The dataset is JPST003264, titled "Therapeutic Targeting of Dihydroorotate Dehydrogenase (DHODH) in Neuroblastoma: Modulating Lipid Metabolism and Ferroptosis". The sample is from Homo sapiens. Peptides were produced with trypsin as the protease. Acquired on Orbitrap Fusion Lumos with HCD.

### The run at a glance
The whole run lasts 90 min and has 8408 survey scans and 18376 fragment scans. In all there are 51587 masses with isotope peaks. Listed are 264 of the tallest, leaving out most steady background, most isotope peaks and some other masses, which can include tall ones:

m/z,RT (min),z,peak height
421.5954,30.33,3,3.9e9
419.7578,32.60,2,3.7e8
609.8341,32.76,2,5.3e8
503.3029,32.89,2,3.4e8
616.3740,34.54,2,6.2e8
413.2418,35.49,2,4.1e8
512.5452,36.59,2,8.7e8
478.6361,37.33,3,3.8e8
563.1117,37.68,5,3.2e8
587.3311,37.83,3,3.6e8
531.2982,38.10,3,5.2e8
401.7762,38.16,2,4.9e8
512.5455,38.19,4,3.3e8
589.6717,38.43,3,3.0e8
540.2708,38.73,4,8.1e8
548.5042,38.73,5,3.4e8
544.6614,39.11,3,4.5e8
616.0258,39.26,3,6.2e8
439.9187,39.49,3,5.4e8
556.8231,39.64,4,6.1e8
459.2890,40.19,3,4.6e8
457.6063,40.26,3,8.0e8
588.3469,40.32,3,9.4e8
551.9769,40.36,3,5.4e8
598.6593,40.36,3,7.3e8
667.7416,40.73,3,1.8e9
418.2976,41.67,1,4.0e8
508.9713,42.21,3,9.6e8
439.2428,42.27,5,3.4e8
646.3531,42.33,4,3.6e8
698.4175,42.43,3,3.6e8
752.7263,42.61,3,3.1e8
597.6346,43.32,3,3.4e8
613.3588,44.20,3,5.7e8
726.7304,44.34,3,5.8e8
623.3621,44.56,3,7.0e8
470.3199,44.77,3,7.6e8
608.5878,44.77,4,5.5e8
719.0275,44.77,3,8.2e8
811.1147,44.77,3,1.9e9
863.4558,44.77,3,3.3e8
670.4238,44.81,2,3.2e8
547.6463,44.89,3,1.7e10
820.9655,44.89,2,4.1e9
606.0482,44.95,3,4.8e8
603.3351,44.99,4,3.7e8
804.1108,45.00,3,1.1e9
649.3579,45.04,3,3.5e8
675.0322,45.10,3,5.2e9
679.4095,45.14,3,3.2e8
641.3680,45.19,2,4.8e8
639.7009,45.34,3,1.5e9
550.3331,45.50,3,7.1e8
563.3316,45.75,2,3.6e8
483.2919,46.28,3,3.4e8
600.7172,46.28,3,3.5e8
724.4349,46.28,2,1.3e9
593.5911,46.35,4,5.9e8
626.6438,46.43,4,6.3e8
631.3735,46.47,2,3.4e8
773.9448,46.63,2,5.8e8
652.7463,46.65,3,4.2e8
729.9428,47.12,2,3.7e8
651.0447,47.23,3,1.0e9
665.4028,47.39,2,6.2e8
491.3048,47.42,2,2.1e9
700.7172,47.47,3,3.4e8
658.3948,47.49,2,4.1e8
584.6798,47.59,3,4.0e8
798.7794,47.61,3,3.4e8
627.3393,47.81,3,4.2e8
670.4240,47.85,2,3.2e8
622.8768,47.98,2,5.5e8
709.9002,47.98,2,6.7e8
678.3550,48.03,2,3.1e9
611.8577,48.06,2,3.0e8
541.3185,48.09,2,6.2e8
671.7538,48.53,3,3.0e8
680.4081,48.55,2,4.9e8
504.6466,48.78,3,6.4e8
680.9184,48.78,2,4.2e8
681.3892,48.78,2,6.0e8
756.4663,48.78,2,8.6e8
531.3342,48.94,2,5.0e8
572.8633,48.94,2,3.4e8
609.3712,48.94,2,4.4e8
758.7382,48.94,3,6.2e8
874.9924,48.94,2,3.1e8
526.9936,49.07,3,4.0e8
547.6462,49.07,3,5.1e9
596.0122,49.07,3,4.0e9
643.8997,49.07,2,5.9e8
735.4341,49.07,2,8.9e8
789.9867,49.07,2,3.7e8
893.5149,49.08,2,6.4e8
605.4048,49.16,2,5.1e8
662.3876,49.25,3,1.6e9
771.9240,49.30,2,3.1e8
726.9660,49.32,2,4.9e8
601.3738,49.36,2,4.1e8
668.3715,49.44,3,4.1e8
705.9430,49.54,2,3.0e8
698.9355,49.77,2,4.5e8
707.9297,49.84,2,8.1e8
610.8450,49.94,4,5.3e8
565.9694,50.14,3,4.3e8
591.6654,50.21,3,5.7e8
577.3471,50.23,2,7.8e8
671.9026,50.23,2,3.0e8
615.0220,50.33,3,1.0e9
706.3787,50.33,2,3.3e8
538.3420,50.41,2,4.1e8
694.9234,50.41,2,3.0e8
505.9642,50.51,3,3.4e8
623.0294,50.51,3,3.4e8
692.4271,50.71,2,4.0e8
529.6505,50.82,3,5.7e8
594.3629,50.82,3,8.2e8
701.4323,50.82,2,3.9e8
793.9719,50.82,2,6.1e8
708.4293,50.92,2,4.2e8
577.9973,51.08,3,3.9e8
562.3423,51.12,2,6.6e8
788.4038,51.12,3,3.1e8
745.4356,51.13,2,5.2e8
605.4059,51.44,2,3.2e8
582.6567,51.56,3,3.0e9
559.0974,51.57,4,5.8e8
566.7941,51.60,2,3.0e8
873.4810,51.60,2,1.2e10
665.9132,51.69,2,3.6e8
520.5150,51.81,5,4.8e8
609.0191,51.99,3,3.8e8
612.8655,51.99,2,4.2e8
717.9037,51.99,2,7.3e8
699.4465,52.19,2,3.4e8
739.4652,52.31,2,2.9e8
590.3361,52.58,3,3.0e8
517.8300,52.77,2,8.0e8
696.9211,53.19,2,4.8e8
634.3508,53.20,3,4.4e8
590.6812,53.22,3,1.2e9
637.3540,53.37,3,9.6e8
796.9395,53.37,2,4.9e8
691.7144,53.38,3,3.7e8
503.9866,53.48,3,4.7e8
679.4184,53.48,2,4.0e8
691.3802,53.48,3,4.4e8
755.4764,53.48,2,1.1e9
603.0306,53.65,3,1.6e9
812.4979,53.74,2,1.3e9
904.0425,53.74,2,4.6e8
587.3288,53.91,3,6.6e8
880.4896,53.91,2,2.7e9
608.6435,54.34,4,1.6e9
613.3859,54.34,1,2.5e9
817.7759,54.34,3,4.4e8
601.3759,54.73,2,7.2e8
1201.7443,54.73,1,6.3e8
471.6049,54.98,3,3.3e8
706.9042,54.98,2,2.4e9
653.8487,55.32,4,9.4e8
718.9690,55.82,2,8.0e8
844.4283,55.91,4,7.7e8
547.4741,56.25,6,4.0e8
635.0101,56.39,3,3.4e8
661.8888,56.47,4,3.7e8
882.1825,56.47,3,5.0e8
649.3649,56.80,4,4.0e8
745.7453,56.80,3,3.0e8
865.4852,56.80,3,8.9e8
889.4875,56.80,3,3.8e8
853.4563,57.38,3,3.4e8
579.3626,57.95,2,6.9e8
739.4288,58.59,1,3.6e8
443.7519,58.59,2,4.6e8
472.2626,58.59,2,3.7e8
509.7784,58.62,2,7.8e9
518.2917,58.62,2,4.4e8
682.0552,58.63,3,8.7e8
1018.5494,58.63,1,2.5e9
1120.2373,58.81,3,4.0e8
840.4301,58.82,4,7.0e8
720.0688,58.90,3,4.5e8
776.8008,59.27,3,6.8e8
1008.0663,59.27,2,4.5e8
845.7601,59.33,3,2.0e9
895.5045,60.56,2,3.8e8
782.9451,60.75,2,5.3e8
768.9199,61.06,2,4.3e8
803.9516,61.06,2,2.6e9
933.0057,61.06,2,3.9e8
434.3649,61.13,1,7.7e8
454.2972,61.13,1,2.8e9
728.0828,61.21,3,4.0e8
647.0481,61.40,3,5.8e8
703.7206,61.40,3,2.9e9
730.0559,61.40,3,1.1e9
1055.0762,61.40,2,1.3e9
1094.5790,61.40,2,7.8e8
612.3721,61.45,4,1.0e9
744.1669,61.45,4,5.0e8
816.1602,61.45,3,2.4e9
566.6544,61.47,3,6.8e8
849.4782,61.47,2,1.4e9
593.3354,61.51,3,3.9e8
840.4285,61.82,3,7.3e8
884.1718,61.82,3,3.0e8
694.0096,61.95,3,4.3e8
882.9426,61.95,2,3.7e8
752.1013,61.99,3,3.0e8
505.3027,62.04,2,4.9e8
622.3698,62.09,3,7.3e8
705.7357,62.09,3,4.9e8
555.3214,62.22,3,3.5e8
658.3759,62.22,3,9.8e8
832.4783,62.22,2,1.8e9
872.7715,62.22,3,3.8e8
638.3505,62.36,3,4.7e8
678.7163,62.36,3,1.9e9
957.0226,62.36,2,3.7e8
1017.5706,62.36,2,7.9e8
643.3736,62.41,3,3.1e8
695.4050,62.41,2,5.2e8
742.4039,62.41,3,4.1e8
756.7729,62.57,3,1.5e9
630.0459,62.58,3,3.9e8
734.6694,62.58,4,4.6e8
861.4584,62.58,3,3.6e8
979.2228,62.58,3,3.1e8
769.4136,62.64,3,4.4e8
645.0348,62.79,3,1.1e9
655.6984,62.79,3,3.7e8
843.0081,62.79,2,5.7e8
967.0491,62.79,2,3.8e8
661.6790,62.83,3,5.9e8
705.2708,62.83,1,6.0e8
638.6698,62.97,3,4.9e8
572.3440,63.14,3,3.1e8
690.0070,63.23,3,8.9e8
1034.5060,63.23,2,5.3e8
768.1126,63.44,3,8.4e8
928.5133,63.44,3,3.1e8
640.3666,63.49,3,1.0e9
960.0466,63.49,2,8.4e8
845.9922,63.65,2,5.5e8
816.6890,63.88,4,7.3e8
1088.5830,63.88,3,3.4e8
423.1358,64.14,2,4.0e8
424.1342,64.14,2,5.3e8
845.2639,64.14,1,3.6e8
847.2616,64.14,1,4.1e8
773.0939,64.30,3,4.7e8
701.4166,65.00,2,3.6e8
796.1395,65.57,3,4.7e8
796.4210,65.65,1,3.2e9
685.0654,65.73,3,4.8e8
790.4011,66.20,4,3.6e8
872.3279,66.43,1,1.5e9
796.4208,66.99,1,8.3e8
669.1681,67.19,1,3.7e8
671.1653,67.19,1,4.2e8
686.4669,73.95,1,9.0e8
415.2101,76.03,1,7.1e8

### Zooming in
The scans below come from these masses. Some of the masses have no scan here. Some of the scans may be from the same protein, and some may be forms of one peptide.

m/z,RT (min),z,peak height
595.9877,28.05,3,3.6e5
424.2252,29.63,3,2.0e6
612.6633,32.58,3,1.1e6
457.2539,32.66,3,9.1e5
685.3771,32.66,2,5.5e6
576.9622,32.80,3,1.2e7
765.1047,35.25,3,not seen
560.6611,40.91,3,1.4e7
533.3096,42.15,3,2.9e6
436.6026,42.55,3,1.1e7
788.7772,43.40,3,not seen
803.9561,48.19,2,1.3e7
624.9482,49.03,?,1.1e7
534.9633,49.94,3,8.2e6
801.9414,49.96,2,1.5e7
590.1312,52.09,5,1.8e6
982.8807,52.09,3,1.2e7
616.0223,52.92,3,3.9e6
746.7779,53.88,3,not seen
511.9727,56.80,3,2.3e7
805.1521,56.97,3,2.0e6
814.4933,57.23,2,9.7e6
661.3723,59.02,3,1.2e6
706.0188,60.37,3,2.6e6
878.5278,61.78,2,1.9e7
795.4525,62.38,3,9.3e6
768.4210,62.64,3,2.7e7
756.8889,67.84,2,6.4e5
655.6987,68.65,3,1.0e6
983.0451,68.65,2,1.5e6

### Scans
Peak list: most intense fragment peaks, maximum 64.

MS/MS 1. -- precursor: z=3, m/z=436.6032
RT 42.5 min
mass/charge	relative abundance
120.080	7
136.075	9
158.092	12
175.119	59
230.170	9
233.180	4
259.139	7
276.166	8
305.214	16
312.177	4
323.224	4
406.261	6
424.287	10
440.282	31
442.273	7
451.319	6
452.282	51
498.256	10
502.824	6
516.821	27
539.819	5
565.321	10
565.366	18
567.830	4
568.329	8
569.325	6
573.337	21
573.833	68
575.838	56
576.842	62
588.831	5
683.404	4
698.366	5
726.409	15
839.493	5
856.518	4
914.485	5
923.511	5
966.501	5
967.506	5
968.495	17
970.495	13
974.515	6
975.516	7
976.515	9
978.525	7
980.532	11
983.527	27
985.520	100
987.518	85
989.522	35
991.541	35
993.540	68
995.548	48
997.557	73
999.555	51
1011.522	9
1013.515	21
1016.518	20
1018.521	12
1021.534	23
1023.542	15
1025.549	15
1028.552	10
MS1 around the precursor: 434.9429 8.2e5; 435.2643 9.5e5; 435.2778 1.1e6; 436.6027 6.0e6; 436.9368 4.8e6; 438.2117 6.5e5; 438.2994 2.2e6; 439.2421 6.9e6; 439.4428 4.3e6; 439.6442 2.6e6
Peak identities: nothing assigned
Candidate peptides: no peptide assigned

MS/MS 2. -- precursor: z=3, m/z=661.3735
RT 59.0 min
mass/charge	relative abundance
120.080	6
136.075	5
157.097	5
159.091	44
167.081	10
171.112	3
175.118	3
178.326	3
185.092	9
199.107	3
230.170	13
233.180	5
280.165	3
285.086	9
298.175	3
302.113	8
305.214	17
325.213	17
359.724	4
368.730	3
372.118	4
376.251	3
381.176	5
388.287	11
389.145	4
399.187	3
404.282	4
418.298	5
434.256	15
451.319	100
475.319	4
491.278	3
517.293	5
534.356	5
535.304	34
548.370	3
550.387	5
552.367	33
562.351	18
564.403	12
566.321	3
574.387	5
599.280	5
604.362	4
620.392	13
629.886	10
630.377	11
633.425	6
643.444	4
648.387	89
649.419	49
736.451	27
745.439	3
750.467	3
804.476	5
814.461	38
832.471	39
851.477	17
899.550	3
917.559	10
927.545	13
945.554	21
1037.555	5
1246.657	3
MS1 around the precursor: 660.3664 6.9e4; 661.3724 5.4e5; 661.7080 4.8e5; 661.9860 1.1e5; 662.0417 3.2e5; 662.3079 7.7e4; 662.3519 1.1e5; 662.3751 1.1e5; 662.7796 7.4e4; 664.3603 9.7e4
Peak identities: y1 +K(+304.21) = 451.319; y2 +T = 552.367; y3 +P = 649.419; y3^2 = 325.213; y4 +S = 736.451; y4^2 = 368.730; y5 +D = 851.477; y6 +W = 1037.555; b1 +(+304.21)-E = 434.256; b2 +T = 535.304; b3 +L = 648.387; b4 +P = 745.439; b5 +S = 832.471; b6 +I = 945.554; b8 +WD = 1246.657; y2-H2O = 534.356; y4-H2O^2 = 359.724; b2-H2O = 517.293; b3-H2O = 630.377; b5-H2O = 814.461; b6-H2O = 927.545; a3 = 620.392; a5 = 804.476; a6 = 917.559; PS-CO internal = 157.097; PS-H2O internal = 167.081; PT-CO internal = 171.112; PS internal = 185.092; PT internal = 199.107; LPS-H2O internal = 280.165; LPS internal = 298.175; WD internal = 302.113; WDS internal = 389.145; PSIWD internal = 599.280; imm W = 159.091; tag ion = 305.214
Candidate peptides:
1) (+304.21)-ETLPSIWDSPTK(+304.21) (0.99)
From: Dolichyl-phosphate beta-glucosyltransferase (ALG5, Q9Y673)

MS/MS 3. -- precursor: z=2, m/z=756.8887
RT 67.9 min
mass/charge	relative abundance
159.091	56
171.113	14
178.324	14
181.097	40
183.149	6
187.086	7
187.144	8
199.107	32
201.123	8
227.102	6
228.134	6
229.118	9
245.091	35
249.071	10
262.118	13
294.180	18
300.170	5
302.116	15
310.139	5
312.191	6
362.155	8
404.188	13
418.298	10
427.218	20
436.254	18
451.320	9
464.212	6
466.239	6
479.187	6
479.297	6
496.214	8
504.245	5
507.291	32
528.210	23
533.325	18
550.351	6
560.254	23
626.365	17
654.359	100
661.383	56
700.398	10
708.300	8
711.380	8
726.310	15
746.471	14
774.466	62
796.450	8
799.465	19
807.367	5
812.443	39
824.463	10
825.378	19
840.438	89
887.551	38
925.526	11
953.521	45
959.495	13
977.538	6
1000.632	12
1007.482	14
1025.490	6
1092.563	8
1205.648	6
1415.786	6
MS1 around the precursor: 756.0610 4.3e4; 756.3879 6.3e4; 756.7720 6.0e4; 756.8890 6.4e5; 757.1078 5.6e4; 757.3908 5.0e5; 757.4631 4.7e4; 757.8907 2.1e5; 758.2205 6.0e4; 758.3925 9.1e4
Peak identities: y2 +DD = 249.071; y3 +I = 362.155; y5 +PT = 560.254; b1 +(+304.21)-M = 436.254; b2 +A = 507.291; b3 +F = 654.359; b4 +W = 840.438; b5 +L = 953.521; a2 = 479.297; a3 = 626.365; a4 = 812.443; a5 = 925.526; LPT-H2O internal = 294.180; LPT internal = 312.191; PTID internal = 427.218; imm W = 159.091
Candidate peptides:
1) (+304.21)-MAFWLPTIDD (0.99)
From: WD repeat-containing protein 82 (WDR82, Q6UXN9)

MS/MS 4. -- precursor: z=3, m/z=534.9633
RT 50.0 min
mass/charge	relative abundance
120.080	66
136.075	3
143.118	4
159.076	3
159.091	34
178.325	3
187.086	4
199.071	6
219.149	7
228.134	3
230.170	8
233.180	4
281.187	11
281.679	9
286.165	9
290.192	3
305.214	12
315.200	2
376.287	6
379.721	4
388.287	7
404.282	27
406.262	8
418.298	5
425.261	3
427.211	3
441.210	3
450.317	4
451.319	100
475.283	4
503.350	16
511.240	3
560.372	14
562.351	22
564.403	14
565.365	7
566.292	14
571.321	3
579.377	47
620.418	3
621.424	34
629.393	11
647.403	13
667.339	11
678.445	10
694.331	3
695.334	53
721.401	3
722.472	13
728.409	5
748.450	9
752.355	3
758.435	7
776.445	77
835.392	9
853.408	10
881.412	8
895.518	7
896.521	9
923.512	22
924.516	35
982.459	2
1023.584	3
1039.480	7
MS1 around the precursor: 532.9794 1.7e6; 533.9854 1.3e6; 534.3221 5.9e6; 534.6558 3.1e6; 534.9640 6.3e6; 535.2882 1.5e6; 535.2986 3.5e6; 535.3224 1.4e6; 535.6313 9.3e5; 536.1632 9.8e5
Peak identities: y1 +K(+304.21) = 451.319; y2 +L = 564.403; y3 +G = 621.424; y4 +T = 722.472; b1 +(+304.21)-T = 406.262; b2 +C(+57.02) = 566.292; b3 +E = 695.334; b4 +W = 881.412; b5 +T = 982.459; b6 +G = 1039.480; a3 = 667.339; imm W = 159.091; tag ion = 305.214
Candidate peptides:
1) (+304.21)-TC(+57.02)EWTGLK(+304.21) (0.99)
From: WD repeat-containing protein 82 (WDR82, Q6UXN9)

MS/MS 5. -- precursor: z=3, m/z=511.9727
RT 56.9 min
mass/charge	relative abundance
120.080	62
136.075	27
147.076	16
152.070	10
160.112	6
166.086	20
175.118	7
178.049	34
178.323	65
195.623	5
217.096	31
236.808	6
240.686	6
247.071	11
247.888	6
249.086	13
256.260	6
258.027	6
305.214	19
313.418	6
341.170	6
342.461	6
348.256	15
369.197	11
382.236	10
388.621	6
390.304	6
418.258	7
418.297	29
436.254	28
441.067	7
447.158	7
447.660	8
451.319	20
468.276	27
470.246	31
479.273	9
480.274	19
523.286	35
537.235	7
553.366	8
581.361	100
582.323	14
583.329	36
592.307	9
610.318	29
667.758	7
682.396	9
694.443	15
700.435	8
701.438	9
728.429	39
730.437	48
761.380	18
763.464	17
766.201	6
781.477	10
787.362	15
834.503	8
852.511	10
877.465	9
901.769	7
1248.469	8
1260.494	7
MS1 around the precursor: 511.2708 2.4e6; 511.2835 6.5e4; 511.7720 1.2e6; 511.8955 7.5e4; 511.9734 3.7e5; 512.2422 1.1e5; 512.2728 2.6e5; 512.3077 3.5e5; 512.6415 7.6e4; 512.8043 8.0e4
Peak identities: y1 +R = 175.118; y3 +GH = 369.197; y4 +T = 470.246; y5 +L = 583.329; y6 +V = 682.396; b1 +(+304.21)-Y = 468.276; b2 +L = 581.361; b3 +L = 694.443; b4 +S = 781.477; b5 +A = 852.511; b4-H2O = 763.464; b5-H2O = 834.503; a2 = 553.366; imm Y = 136.075; tag ion = 305.214
Candidate peptides:
1) (+304.21)-YLLSAVLTGHR (0.99)
From: EMILIN-1 (EMILIN1, Q9Y6C2)

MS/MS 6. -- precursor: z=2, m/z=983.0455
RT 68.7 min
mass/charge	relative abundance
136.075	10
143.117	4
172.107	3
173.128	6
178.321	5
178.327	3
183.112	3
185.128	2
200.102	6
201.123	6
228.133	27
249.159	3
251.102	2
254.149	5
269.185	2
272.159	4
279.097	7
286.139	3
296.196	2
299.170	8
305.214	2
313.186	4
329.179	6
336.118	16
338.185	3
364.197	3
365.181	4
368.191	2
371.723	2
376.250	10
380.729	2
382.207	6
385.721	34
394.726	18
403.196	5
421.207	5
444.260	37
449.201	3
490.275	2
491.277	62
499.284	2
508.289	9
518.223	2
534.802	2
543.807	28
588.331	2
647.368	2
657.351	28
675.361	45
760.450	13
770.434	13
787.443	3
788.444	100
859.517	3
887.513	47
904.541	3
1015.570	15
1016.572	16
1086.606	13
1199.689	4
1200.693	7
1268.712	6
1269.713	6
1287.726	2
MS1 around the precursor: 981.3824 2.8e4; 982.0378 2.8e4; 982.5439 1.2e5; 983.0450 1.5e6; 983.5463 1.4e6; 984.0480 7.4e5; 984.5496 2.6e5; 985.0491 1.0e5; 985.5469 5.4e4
Peak identities: b1 +(+304.21)-A = 376.250; b2 +D = 491.277; b3 +P = 588.331; b4 +S = 675.361; b5 +I = 788.444; b6 +V = 887.513; b7 +Q = 1015.570; b8 +A = 1086.606; b9 +L = 1199.689; b4-H2O = 657.351; b5-H2O = 770.434; b10-H2O = 1268.712; a4 = 647.368; a5 = 760.450; a6 = 859.517; QA-CO internal = 172.107; SI-CO internal = 173.128; SI-H2O internal = 183.112; AL internal = 185.128; QA internal = 200.102; SI internal = 201.123; VQ internal = 228.133; YD-CO internal = 251.102; ALS-H2O internal = 254.149; ALS internal = 272.159; YD internal = 279.097; DGL internal = 286.139; VQA internal = 299.170; QAL internal = 313.186; YDG internal = 336.118; LYDG internal = 449.201; imm Y = 136.075; tag ion = 305.214; b7 M+1 = 1016.572; b10-H2O M+1 = 1269.713
Candidate peptides:
1) (+304.21)-ADPSIVQALSLYDGLV (0.99)
From: Neuronal calcium sensor 1 (NCS1, P62166)

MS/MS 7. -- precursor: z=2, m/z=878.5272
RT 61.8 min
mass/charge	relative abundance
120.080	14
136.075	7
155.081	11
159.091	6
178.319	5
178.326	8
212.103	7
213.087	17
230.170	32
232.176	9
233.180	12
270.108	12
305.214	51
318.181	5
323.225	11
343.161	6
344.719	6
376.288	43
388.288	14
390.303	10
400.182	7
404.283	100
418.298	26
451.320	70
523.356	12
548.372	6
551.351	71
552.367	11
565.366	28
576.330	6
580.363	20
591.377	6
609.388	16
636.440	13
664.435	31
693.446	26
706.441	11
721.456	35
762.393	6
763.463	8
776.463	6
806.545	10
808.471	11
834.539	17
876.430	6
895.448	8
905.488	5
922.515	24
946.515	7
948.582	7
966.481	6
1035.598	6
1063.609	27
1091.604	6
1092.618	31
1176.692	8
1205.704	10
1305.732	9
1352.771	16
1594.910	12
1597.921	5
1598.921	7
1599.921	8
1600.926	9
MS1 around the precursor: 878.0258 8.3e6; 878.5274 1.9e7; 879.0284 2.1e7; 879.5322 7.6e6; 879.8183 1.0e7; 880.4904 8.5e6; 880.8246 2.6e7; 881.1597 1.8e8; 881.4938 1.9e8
Peak identities: y1 +K(+304.21) = 451.320; y2 +E = 580.363; y3 +L = 693.446; y4 +D = 808.471; y5 +N = 922.515; y6 +I = 1035.598; y7 +G = 1092.618; y8 +I = 1205.704; y9 +F = 1352.771; b1 +(+304.21)-V = 404.283; b2 +F = 551.351; b3 +I = 664.435; b4 +G = 721.456; b5 +I = 834.539; b6 +N = 948.582; b7 +D = 1063.609; b8 +L = 1176.692; b9 +E = 1305.732; y5-NH3 = 905.488; a1 = 376.288; a2 = 523.356; a3 = 636.440; a5 = 806.545; FIG internal = 318.181; IND internal = 343.161; GIND internal = 400.182; imm F = 120.080; tag ion = 305.214
Candidate peptides:
1) (+304.21)-VFIGINDLEK(+304.21) (0.99)
From: Collectin-11 (COLEC11, Q9BWP8)

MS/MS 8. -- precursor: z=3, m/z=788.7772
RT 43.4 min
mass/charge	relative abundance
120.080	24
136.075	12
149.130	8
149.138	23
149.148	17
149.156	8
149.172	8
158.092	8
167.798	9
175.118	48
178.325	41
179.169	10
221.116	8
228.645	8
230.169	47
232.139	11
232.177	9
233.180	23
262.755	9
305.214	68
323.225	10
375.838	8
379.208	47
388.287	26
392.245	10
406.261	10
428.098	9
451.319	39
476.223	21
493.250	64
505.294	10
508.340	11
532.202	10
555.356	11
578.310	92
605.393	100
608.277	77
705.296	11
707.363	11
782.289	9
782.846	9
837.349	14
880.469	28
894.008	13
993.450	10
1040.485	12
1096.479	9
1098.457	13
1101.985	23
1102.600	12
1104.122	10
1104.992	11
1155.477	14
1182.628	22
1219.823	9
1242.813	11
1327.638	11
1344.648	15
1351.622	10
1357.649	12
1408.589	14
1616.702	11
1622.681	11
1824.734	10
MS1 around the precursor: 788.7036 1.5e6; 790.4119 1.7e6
Peak identities: y1 +K(+304.21) = 451.319; y2 +G = 508.340; y3 +P = 605.393; y11^2 = 894.008; b3 +(+304.21)-GTD = 578.310; b7 = 1040.485; b10 +SSL = 1327.638; b11^2 +K(+304.21) = 880.469; imm Y = 136.075; tag ion = 305.214
Candidate peptides:
1) (+304.21)-GTDPSYDSSLK(+304.21)PGK(+304.21) (0.90)
From: Roquin-1 (RC3H1, Q5TC82)

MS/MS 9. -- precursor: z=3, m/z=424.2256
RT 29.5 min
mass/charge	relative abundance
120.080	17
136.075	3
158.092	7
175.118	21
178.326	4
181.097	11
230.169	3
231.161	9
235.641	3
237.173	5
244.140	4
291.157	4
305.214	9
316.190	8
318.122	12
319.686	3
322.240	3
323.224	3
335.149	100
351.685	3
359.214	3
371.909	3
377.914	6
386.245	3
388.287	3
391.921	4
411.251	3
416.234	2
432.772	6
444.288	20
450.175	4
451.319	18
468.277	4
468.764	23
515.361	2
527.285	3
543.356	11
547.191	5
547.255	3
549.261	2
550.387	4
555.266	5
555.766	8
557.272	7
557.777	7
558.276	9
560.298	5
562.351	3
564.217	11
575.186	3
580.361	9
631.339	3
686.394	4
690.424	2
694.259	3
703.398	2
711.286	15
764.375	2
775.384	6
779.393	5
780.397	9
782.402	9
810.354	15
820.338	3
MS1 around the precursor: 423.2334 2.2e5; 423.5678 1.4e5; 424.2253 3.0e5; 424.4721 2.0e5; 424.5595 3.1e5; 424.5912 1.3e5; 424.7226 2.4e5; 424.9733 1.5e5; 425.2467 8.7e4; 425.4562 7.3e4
Peak identities: y1 +R = 175.118; y2 +C(+57.02) = 335.149; y3 +D = 450.175; y4 +N = 564.217; y5 +F = 711.286; y6 +V = 810.354; b1^2 +(+304.21)-R = 231.161; b4^2 +VFN = 411.251; b5^2 +D = 468.764; y1-NH3 = 158.092; y2-NH3 = 318.122; y4-NH3 = 547.191; y5-NH3 = 694.259; b2-NH3 = 543.356; b3-NH3 = 690.424; imm F = 120.080; tag ion = 305.214
Candidate peptides:
1) (+304.21)-RVFNDC(+57.02)R (0.99)
From: Guanine nucleotide-binding protein G(s) subunit alpha isoforms short (GNAS, P63092) (or a close relative)

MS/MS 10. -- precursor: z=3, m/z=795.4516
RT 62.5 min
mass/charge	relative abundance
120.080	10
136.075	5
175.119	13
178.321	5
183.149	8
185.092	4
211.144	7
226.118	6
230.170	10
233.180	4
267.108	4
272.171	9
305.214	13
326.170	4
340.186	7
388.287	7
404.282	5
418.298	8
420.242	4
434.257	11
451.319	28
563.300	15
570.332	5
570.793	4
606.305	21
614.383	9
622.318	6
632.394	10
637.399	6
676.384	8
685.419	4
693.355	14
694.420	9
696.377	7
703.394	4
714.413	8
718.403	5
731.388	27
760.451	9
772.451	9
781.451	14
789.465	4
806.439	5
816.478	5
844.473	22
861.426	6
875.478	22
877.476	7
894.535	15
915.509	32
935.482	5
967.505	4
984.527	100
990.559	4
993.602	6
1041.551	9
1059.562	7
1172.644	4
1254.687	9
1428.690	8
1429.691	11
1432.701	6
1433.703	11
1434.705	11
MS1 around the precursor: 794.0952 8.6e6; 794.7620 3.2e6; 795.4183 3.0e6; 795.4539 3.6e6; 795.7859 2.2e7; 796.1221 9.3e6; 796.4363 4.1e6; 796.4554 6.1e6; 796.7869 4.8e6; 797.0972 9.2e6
Peak identities: y1 +K(+304.21) = 451.319; y2 +W = 637.399; y3 +G = 694.420; y4 +S = 781.451; y5 +L = 894.535; y6 +V = 993.602; b1 +(+304.21)-E = 434.257; b2 +E = 563.300; b4 +PA = 731.388; b5 +I = 844.473; b6 +A = 915.509; b9 +PIE = 1254.687; b10^2 +H = 696.377; a4 = 703.394; a5 = 816.478; PIE internal = 340.186; tag ion = 305.214
Candidate peptides:
1) (+304.21)-EEPAIAPIEHVLSGWK(+304.21) (0.99)
From: U3 small nucleolar RNA-associated protein 14 homolog A (UTP14A, Q9BVJ6)

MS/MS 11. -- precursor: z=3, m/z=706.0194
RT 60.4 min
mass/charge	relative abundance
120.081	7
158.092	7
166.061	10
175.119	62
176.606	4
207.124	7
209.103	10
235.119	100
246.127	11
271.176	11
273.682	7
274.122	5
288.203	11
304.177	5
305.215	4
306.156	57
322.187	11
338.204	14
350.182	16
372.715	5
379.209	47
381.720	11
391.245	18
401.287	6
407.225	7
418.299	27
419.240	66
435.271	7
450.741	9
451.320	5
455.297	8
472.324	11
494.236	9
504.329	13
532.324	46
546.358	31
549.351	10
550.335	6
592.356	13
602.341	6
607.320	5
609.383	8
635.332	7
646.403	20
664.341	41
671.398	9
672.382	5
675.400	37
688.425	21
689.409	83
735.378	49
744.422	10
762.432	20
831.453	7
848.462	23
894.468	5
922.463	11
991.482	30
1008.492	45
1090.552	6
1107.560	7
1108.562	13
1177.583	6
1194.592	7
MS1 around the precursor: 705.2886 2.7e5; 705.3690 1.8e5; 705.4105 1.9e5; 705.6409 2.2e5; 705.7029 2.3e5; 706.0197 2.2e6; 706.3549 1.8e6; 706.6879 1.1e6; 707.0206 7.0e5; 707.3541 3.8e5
Peak identities: y1 +R = 175.119; y2 +F = 322.187; y3 +G = 379.209; y4 +D = 494.236; y5 +L = 607.320; y6 +G = 664.341; y7 +A = 735.378; y8 +L = 848.462; y9 +C(+57.02) = 1008.492; y10 +V = 1107.560; y11 +S = 1194.592; b1 +(+304.21)-L = 418.299; b2 +Q = 546.358; b3 +E = 675.400; b4 +S = 762.432; b5 +C(+57.02) = 922.463; b7 +SV = 1108.562; y1-NH3 = 158.092; y2-H2O = 304.177; b4-H2O = 744.422; b6-H2O = 991.482; b7-H2O = 1090.552; a5 = 894.468; C(+57.02)L-CO internal = 246.127; C(+57.02)L internal = 274.122; imm F = 120.081; tag ion = 305.215
Candidate peptides:
1) (+304.21)-LQESC(+57.02)SVC(+57.02)LAGLDGFR (0.99)
From: EMILIN-1 (EMILIN1, Q9Y6C2)

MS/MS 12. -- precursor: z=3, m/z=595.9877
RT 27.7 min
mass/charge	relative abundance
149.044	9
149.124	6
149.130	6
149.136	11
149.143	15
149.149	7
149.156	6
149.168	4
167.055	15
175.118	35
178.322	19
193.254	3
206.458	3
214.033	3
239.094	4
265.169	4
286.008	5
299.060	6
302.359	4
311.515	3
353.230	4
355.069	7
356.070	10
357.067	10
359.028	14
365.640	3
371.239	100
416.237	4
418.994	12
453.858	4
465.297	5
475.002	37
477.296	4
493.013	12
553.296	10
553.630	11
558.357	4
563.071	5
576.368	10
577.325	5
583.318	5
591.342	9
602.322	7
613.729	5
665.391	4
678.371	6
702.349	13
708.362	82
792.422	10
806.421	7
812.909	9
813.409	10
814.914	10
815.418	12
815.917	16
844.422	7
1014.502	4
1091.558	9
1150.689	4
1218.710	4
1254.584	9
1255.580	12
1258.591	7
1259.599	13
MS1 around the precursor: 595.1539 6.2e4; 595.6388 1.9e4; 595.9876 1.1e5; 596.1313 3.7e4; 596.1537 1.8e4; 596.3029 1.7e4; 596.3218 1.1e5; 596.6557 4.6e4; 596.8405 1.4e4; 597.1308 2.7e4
Peak identities: y1 +R = 175.118; y3 +PV = 371.239; y5 +PD = 583.318; b2 +(+304.21)-TA = 477.296; b3 +N = 591.342; b4 +S = 678.371; b10^2 = 602.322; b12^2 +PD = 708.362; b14^2 +PV = 806.421; y3-H2O = 353.230; y11-NH3 = 1091.558; b6-NH3 = 815.418
Candidate peptides:
1) (+304.21)-TANSPGSGARPDPVR (0.90)
From: Probable ATP-dependent RNA helicase DDX10 (DDX10, Q13206)

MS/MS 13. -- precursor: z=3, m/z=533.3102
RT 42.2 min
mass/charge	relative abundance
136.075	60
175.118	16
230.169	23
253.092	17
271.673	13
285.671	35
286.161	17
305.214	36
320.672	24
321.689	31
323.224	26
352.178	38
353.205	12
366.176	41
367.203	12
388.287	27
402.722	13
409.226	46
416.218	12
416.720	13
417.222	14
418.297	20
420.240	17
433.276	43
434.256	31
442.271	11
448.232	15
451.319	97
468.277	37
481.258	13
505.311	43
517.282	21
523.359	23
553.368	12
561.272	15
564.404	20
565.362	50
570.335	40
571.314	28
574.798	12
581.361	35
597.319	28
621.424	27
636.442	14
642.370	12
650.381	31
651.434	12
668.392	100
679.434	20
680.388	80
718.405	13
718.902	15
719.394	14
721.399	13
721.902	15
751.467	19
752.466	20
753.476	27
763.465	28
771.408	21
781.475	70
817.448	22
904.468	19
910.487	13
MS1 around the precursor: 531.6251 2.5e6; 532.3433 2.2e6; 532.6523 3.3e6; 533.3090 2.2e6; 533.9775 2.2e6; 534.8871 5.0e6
Peak identities: y1 +K(+304.21) = 451.319; y2 +N = 565.362; y3 +D = 680.388; y4 +H = 817.448; y4^2 = 409.226; b1 +(+304.21)-Y = 468.277; b2 +L = 581.361; b3 +S = 668.392; b4 +L = 781.475; b6^2 +HD = 517.282; b3-H2O = 650.381; b4-H2O = 763.465; a2 = 553.368; a4 = 753.476; LHD internal = 366.176; imm Y = 136.075; tag ion = 305.214
Candidate peptides:
1) (+304.21)-YLSLHDNK(+304.21) (0.99)
From: WD repeat-containing protein 82 (WDR82, Q6UXN9)

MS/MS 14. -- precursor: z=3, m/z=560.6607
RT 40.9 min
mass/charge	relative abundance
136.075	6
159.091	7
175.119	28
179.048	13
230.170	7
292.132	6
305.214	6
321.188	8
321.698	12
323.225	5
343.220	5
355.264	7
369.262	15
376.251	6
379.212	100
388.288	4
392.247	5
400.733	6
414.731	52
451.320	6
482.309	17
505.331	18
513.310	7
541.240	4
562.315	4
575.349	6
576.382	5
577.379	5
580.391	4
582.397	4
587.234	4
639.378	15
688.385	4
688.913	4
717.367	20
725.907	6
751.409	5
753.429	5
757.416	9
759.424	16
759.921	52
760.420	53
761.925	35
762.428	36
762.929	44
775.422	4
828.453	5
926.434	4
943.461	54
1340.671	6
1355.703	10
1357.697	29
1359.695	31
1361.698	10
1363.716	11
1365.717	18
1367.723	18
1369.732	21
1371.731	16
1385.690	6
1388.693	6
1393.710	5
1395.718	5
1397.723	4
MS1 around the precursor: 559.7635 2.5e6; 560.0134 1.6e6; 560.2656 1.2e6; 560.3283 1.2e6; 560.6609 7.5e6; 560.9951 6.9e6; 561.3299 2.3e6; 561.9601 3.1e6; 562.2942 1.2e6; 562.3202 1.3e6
Peak identities: y1 +R = 175.119; y5 = 717.367; y7 +PE = 943.461; b1^2 +(+304.21)-K(+304.21) = 369.262; b3^2 +PE = 482.309; b4^2 +W = 575.349; b5^2 +Q = 639.378; b6^2 +V = 688.913; b7^2 +E = 753.429; y7-NH3 = 926.434; imm W = 159.091; tag ion = 305.214
Candidate peptides:
1) (+304.21)-K(+304.21)PEWQVER (0.99)
From: Probable ATP-dependent RNA helicase DDX10 (DDX10, Q13206)

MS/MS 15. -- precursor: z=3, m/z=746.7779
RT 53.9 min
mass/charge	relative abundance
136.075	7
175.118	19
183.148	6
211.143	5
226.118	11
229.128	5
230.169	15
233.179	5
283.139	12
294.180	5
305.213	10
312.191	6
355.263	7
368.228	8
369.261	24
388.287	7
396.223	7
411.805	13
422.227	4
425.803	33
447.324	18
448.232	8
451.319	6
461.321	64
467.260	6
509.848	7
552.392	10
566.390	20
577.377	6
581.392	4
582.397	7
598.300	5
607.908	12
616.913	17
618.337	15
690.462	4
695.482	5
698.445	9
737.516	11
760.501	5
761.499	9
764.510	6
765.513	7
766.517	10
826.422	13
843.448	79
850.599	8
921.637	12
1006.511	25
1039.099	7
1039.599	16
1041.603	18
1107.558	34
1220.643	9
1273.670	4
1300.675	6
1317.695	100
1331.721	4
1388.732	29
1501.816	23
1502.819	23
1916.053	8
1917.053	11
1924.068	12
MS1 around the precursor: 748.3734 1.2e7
Peak identities: y1 +R = 175.118; y4 +AMA = 448.232; y6 +GL = 618.337; y8 +PQ = 843.448; y8^2 = 422.227; y9 +Y = 1006.511; y10 +T = 1107.558; y11 +I = 1220.643; y12 +P = 1317.695; y13 +A = 1388.732; y14 +L = 1501.816; b1 +(+304.21)-K(+304.21) = 737.516; b1^2 = 369.261; b2 +L = 850.599; b2^2 = 425.803; b3 +A = 921.637; b3^2 = 461.321; b4^2 +P = 509.848; b5^2 +I = 566.390; b6^2 +T = 616.913; b7^2 +Y = 698.445; y2-NH3 = 229.128; y8-NH3 = 826.422; y12-NH3 = 1300.675; b6-H2O^2 = 607.908; PI-CO internal = 183.148; PI internal = 211.143; PQ internal = 226.118; PQG internal = 283.139; PIT-H2O internal = 294.180; PIT internal = 312.191; PQGL internal = 396.223; PQGLA internal = 467.260; PQGLAM internal = 598.300; imm Y = 136.075; tag ion = 305.213; y14 M+1 = 1502.819
Candidate peptides:
1) (+304.21)-K(+304.21)LAPITYPQGLAMAR (0.99)
From: Ras-related C3 botulinum toxin substrate 3 (RAC3, P60763)

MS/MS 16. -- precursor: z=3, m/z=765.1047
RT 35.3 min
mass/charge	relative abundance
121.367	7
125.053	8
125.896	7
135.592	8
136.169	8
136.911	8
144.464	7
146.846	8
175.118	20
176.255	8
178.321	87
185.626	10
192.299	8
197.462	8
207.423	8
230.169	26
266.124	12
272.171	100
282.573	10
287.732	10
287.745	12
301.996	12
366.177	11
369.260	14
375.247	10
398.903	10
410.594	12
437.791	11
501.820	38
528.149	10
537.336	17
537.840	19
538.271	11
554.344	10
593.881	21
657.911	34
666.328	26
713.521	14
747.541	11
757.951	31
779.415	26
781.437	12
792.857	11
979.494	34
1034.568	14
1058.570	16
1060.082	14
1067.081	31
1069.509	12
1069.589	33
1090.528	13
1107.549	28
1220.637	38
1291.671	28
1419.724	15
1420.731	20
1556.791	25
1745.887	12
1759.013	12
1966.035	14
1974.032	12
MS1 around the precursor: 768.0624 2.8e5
Peak identities: y1 +R = 175.118; y2 +P = 272.171; y4 +HE = 538.271; y6 +AG = 666.328; y7 +I = 779.415; y9 +AE = 979.494; y10 +Q = 1107.549; y11 +L = 1220.637; y12 +A = 1291.671; y13 +Q = 1419.724; y14 +H = 1556.791; b1^2 +(+304.21)-K(+304.21) = 369.260; b2^2 +H = 437.791; b3^2 +Q = 501.820; b4^2 +A = 537.336; b5^2 +L = 593.881; b6^2 +Q = 657.911; b8^2 +AE = 757.951; y10-NH3 = 1090.528; HQ internal = 266.124; b4^2 M+1 = 537.840; y13 M+1 = 1420.731
Candidate peptides:
1) (+304.21)-K(+304.21)HQALQAEIAGHEPR (0.99)
From: Spectrin alpha chain, non-erythrocytic 1 (SPTAN1, Q13813)

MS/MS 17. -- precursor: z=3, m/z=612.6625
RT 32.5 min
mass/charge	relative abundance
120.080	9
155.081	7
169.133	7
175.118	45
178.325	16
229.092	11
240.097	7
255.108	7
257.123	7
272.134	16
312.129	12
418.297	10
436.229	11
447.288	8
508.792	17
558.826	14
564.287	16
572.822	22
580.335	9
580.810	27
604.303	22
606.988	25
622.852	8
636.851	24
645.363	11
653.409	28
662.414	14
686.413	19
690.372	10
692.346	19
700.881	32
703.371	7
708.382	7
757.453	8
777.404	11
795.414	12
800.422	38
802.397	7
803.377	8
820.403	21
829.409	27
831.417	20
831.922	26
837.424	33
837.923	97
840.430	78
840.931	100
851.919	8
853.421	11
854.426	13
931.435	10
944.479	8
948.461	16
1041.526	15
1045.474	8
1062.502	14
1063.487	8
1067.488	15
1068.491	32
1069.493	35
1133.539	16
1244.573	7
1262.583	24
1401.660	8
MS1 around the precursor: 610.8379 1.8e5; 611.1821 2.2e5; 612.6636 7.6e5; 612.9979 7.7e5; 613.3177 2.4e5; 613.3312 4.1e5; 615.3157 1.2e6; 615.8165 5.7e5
Peak identities: y1 +R = 175.118; y3 +FN = 436.229; y4 +Q = 564.287; y5 +Q = 692.346; y6 +Q = 820.403; y7 +Q = 948.461; y8 +N = 1062.502; y9 +A = 1133.539; y10 +E = 1262.583; b1 +(+304.21)-L = 418.297; b6^2 = 508.792; b7^2 +Q = 572.822; b8^2 +Q = 636.851; b9^2 +Q = 700.881; y2-NH3 = 272.134; y6-NH3 = 803.377; y7-NH3 = 931.435; y8-NH3 = 1045.474; y10-H2O = 1244.573; y11-NH3 = 1401.660; b3-NH3 = 686.413; b4-NH3 = 757.453; prec-NH3^3 = 606.988; imm F = 120.080
Candidate peptides:
1) (+304.21)-LREANQQQQFNR (0.99)
From: Spectrin alpha chain, non-erythrocytic 1 (SPTAN1, Q13813)
Further peaks fit a co-eluting peptide: (+304.21)-AASSSSPGSPVASSPSR [z=3] - b2 = 447.288; y6 = 604.303; y7 = 703.371; b5 = 708.382; b6 = 795.414; y8 = 800.422; y10 = 944.479; y11 = 1041.526

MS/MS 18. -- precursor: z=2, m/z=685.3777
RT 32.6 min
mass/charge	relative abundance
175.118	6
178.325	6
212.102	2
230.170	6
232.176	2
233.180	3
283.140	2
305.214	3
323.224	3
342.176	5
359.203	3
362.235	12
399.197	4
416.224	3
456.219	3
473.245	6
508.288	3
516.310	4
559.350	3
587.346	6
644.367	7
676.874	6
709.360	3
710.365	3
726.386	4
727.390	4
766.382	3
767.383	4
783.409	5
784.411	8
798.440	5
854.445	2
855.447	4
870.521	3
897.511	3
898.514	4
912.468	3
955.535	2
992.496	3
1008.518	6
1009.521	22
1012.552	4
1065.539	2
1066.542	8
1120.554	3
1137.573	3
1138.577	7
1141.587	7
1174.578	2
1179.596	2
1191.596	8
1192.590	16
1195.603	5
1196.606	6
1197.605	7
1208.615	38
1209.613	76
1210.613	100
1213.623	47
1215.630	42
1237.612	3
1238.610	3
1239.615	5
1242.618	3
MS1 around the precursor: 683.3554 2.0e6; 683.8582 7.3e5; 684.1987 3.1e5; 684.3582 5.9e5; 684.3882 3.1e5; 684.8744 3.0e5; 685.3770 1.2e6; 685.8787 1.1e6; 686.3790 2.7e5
Peak identities: y1 +R = 175.118; y3 +PS = 359.203; y4 +G = 416.224; y5 +G = 473.245; y8 +PGV = 726.386; y9 +G = 783.409; y10 +A = 854.445; y12 +PG = 1008.518; b1 +(+304.21)-G = 362.235; b3 +PG = 516.310; b4 +A = 587.346; b5 +G = 644.367; b7 +PG = 798.440; b8 +V = 897.511; y3-NH3 = 342.176; y4-NH3 = 399.197; y5-NH3 = 456.219; y8-NH3 = 709.360; y9-NH3 = 766.382; a4 = 559.350; tag ion = 305.214
Candidate peptides:
1) (+304.21)-GPGAGPGVGGPSR (0.99)
From: EMILIN-1 (EMILIN1, Q9Y6C2)

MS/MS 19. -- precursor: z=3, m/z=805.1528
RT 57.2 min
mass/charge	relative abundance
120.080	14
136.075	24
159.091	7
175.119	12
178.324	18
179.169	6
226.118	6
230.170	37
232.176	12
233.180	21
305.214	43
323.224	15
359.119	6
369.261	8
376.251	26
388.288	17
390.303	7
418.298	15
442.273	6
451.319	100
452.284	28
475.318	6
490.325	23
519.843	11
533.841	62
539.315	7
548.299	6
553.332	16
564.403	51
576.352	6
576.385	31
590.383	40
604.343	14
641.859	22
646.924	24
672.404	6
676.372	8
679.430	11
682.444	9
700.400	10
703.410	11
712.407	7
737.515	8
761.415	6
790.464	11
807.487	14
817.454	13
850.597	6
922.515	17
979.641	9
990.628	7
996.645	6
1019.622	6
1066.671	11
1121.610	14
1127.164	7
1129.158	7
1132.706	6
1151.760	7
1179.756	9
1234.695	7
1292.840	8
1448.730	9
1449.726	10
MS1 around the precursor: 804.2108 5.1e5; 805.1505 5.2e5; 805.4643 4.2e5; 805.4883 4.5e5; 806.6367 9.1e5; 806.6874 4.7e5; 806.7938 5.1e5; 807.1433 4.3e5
Peak identities: y1 +K(+304.21) = 451.319; y2 +L = 564.403; y3 +D = 679.430; y4 +Q = 807.487; y5 +D = 922.515; y7 +AQ = 1121.610; y8 +L = 1234.695; b1 +(+304.21)-K(+304.21) = 737.515; b1^2 = 369.261; b2 +L = 850.597; b3 +E = 979.641; b3^2 = 490.325; b4 +S = 1066.671; b4^2 = 533.841; b5 +I = 1179.756; b5^2 = 590.383; b6 +L = 1292.840; b6^2 = 646.924; b7^2 +A = 682.444; y4-NH3 = 790.464; a5 = 1151.760; DQD internal = 359.119; tag ion = 305.214
Candidate peptides:
1) (+304.21)-K(+304.21)LESILAQDQDLK(+304.21) (0.99)
From: Probable ATP-dependent RNA helicase DDX10 (DDX10, Q13206)

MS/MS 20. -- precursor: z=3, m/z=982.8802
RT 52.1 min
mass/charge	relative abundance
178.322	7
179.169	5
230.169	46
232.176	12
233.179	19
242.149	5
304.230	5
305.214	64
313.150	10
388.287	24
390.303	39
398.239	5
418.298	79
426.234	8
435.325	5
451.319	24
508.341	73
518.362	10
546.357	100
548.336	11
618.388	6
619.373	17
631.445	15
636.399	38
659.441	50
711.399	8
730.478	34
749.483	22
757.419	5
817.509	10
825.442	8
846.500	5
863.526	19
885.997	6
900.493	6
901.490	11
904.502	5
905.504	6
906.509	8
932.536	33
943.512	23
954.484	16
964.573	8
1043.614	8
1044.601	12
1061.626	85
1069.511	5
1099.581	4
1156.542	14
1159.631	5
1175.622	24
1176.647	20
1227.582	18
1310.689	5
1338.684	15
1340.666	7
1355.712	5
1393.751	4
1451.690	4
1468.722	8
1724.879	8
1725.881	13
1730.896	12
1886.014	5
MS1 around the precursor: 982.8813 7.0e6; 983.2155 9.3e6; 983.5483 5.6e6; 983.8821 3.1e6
Peak identities: y1 +K(+304.21) = 451.319; y2 +G = 508.341; y3 +Q = 636.399; y4 +L = 749.483; y5 +N = 863.526; y6 +T = 964.573; y7 +P = 1061.626; y8 +D = 1176.647; b1 +(+304.21)-L = 418.298; b2 +Q = 546.357; b3 +I = 659.441; b4 +A = 730.478; b5 +S = 817.509; b6 +D = 932.536; b8 +EN = 1175.622; b9 +Y = 1338.684; b10^2 +K(+304.21) = 885.997; b11 +D = 1886.014; b11^2 = 943.512; b14^2 +PTN = 1099.581; y3-H2O = 618.388; y3-NH3 = 619.373; y5-NH3 = 846.500; y7-H2O = 1043.614; y7-NH3 = 1044.601; y8-NH3 = 1159.631; a1 = 390.303; a2 = 518.362; a3 = 631.445; a9 = 1310.689; QI internal = 242.149; PTN internal = 313.150; PTNL internal = 426.234; K(+304.21)D internal = 548.336; YK(+304.21)D internal = 711.399; NYK(+304.21)D internal = 825.442; tag ion = 305.214
Candidate peptides:
1) (+304.21)-LQIASDENYK(+304.21)DPTNLQGK(+304.21) (0.99)
From: Spectrin alpha chain, non-erythrocytic 1 (SPTAN1, Q13813)

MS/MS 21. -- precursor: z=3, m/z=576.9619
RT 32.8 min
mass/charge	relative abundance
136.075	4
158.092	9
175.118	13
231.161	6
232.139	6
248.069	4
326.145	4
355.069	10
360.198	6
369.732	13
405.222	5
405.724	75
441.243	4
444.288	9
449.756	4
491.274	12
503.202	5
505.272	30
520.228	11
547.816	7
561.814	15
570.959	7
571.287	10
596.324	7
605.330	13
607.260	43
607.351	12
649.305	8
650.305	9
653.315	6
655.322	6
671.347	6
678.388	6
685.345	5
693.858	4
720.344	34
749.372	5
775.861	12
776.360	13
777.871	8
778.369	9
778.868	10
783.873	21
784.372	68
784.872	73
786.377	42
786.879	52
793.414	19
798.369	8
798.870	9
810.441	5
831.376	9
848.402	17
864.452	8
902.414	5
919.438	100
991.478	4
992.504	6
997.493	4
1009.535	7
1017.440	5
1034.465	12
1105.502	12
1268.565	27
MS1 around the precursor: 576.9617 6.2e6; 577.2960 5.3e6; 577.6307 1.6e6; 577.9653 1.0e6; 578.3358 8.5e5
Peak identities: y1 +R = 175.118; y2 +G = 232.139; y3 +Q = 360.198; y4 +C(+57.02) = 520.228; y5 +S = 607.260; y6 +L = 720.344; y7 +Q = 848.402; y8 +A = 919.438; y9 +D = 1034.465; y10 +A = 1105.502; y11 +Y = 1268.565; b1^2 +(+304.21)-R = 231.161; b4 +YAD = 810.441; b4^2 = 405.724; b5^2 +A = 441.243; b6 +Q = 1009.535; b6^2 = 505.272; b7^2 +L = 561.814; b8^2 +S = 605.330; b9^2 +C(+57.02) = 685.345; b10^2 +Q = 749.372; y1-NH3 = 158.092; y4-NH3 = 503.202; y7-NH3 = 831.376; y8-NH3 = 902.414; y9-NH3 = 1017.440; b2-NH3 = 607.351; b3-NH3 = 678.388; b4-NH3 = 793.414; b5-NH3 = 864.452; b6-NH3 = 992.504; b8-H2O^2 = 596.324; prec-H2O^3 = 570.959; prec-NH3^3 = 571.287; SC(+57.02) internal = 248.069; imm Y = 136.075
Candidate peptides:
1) (+304.21)-RYADAQLSC(+57.02)QGR (0.99)
From: Collectin-11 (COLEC11, Q9BWP8)

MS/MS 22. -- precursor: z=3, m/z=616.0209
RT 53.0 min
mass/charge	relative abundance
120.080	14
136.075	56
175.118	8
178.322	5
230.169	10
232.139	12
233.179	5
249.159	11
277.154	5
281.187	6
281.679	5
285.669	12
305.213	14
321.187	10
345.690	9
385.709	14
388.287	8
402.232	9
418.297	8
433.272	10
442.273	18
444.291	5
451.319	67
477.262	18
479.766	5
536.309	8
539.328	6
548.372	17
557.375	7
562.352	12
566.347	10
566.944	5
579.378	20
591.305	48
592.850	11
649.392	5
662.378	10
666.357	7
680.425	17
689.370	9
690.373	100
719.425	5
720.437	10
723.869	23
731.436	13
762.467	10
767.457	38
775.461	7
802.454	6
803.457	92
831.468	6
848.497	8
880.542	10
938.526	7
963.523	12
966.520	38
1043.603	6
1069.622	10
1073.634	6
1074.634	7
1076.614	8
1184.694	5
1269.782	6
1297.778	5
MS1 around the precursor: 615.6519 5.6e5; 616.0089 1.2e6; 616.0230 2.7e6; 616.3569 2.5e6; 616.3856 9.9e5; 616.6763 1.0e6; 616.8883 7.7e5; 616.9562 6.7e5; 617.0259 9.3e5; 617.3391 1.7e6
Peak identities: y1 +K(+304.21) = 451.319; y2 +Q = 579.378; y3 +T = 680.425; y4 +S = 767.457; y5 +I = 880.542; y6 +Y = 1043.603; b2 +(+304.21)-GN(+0.98) = 477.262; b3 +N = 591.305; b4 +V = 690.373; b5 +L = 803.457; b6 +Y = 966.520; y2-NH3 = 562.352; y2-NH3^2 = 281.679; a4 = 662.378; a5 = 775.461; a6 = 938.526; LY-CO internal = 249.159; LY internal = 277.154; imm Y = 136.075; tag ion = 305.213
Candidate peptides:
1) (+304.21)-GN(+0.98)NVLYISTQK(+304.21) (0.95)
From: U6 snRNA-associated Sm-like protein LSm6 (LSM6, P62312)

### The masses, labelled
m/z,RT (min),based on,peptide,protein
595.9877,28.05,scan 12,(+304.21)-TANSPGSGARPDPVR,DDX10
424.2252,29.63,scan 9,(+304.21)-RVFNDC(+57.02)R,GNAS (or a close relative)
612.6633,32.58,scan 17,(+304.21)-LREANQQQQFNR,SPTAN1
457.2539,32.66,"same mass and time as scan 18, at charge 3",(+304.21)-GPGAGPGVGGPSR,EMILIN1
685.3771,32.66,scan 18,(+304.21)-GPGAGPGVGGPSR,EMILIN1
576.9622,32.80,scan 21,(+304.21)-RYADAQLSC(+57.02)QGR,COLEC11
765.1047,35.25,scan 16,(+304.21)-K(+304.21)HQALQAEIAGHEPR,SPTAN1
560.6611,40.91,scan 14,(+304.21)-K(+304.21)PEWQVER,DDX10
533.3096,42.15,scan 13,(+304.21)-YLSLHDNK(+304.21),WDR82
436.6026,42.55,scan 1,no label,-
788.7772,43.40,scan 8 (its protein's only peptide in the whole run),(+304.21)-GTDPSYDSSLK(+304.21)PGK(+304.21),RC3H1 (rests on one peptide)
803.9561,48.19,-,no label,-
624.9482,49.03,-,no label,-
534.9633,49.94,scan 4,(+304.21)-TC(+57.02)EWTGLK(+304.21),WDR82
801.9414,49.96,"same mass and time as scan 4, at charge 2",(+304.21)-TC(+57.02)EWTGLK(+304.21),WDR82
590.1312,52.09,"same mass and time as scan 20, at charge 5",(+304.21)-LQIASDENYK(+304.21)DPTNLQGK(+304.21),SPTAN1
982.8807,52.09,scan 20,(+304.21)-LQIASDENYK(+304.21)DPTNLQGK(+304.21),SPTAN1
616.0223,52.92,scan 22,(+304.21)-GN(+0.98)NVLYISTQK(+304.21),LSM6
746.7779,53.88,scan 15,(+304.21)-K(+304.21)LAPITYPQGLAMAR,RAC3
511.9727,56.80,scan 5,(+304.21)-YLLSAVLTGHR,EMILIN1
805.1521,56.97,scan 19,(+304.21)-K(+304.21)LESILAQDQDLK(+304.21),DDX10
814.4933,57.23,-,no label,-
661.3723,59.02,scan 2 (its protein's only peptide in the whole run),(+304.21)-ETLPSIWDSPTK(+304.21),ALG5 (rests on one peptide)
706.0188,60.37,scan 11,(+304.21)-LQESC(+57.02)SVC(+57.02)LAGLDGFR,EMILIN1
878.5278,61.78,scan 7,(+304.21)-VFIGINDLEK(+304.21),COLEC11
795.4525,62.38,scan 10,(+304.21)-EEPAIAPIEHVLSGWK(+304.21),UTP14A
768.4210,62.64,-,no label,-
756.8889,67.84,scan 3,(+304.21)-MAFWLPTIDD,WDR82
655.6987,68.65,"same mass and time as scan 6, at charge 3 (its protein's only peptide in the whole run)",(+304.21)-ADPSIVQALSLYDGLV,NCS1 (rests on one peptide)
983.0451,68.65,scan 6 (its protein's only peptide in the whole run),(+304.21)-ADPSIVQALSLYDGLV,NCS1 (rests on one peptide)

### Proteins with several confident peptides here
- Scans 3, 4 and 13: 3 peptides of WD repeat-containing protein 82 (WDR82, Q6UXN9). These scans cover residues 91-98, 194-201 and 304-313 of its 313 residues.
- Scans 5, 11 and 18: 3 peptides of EMILIN-1 (EMILIN1, Q9Y6C2). These scans cover residues 298-313, 611-623 and 915-925 of its 1016 residues.
- Scans 7 and 21: 2 peptides of Collectin-11 (COLEC11, Q9BWP8). These scans cover residues 162-173 and 201-210 of its 271 residues.
- Scans 12, 14 and 19: 3 peptides of Probable ATP-dependent RNA helicase DDX10 (DDX10, Q13206). These scans cover residues 4-18, 43-50 and 453-465 of its 875 residues.
- Scans 16, 17 and 20: 3 peptides of Spectrin alpha chain, non-erythrocytic 1 (SPTAN1, Q13813). These scans cover residues 64-81, 674-685 and 825-839 of its 2472 residues.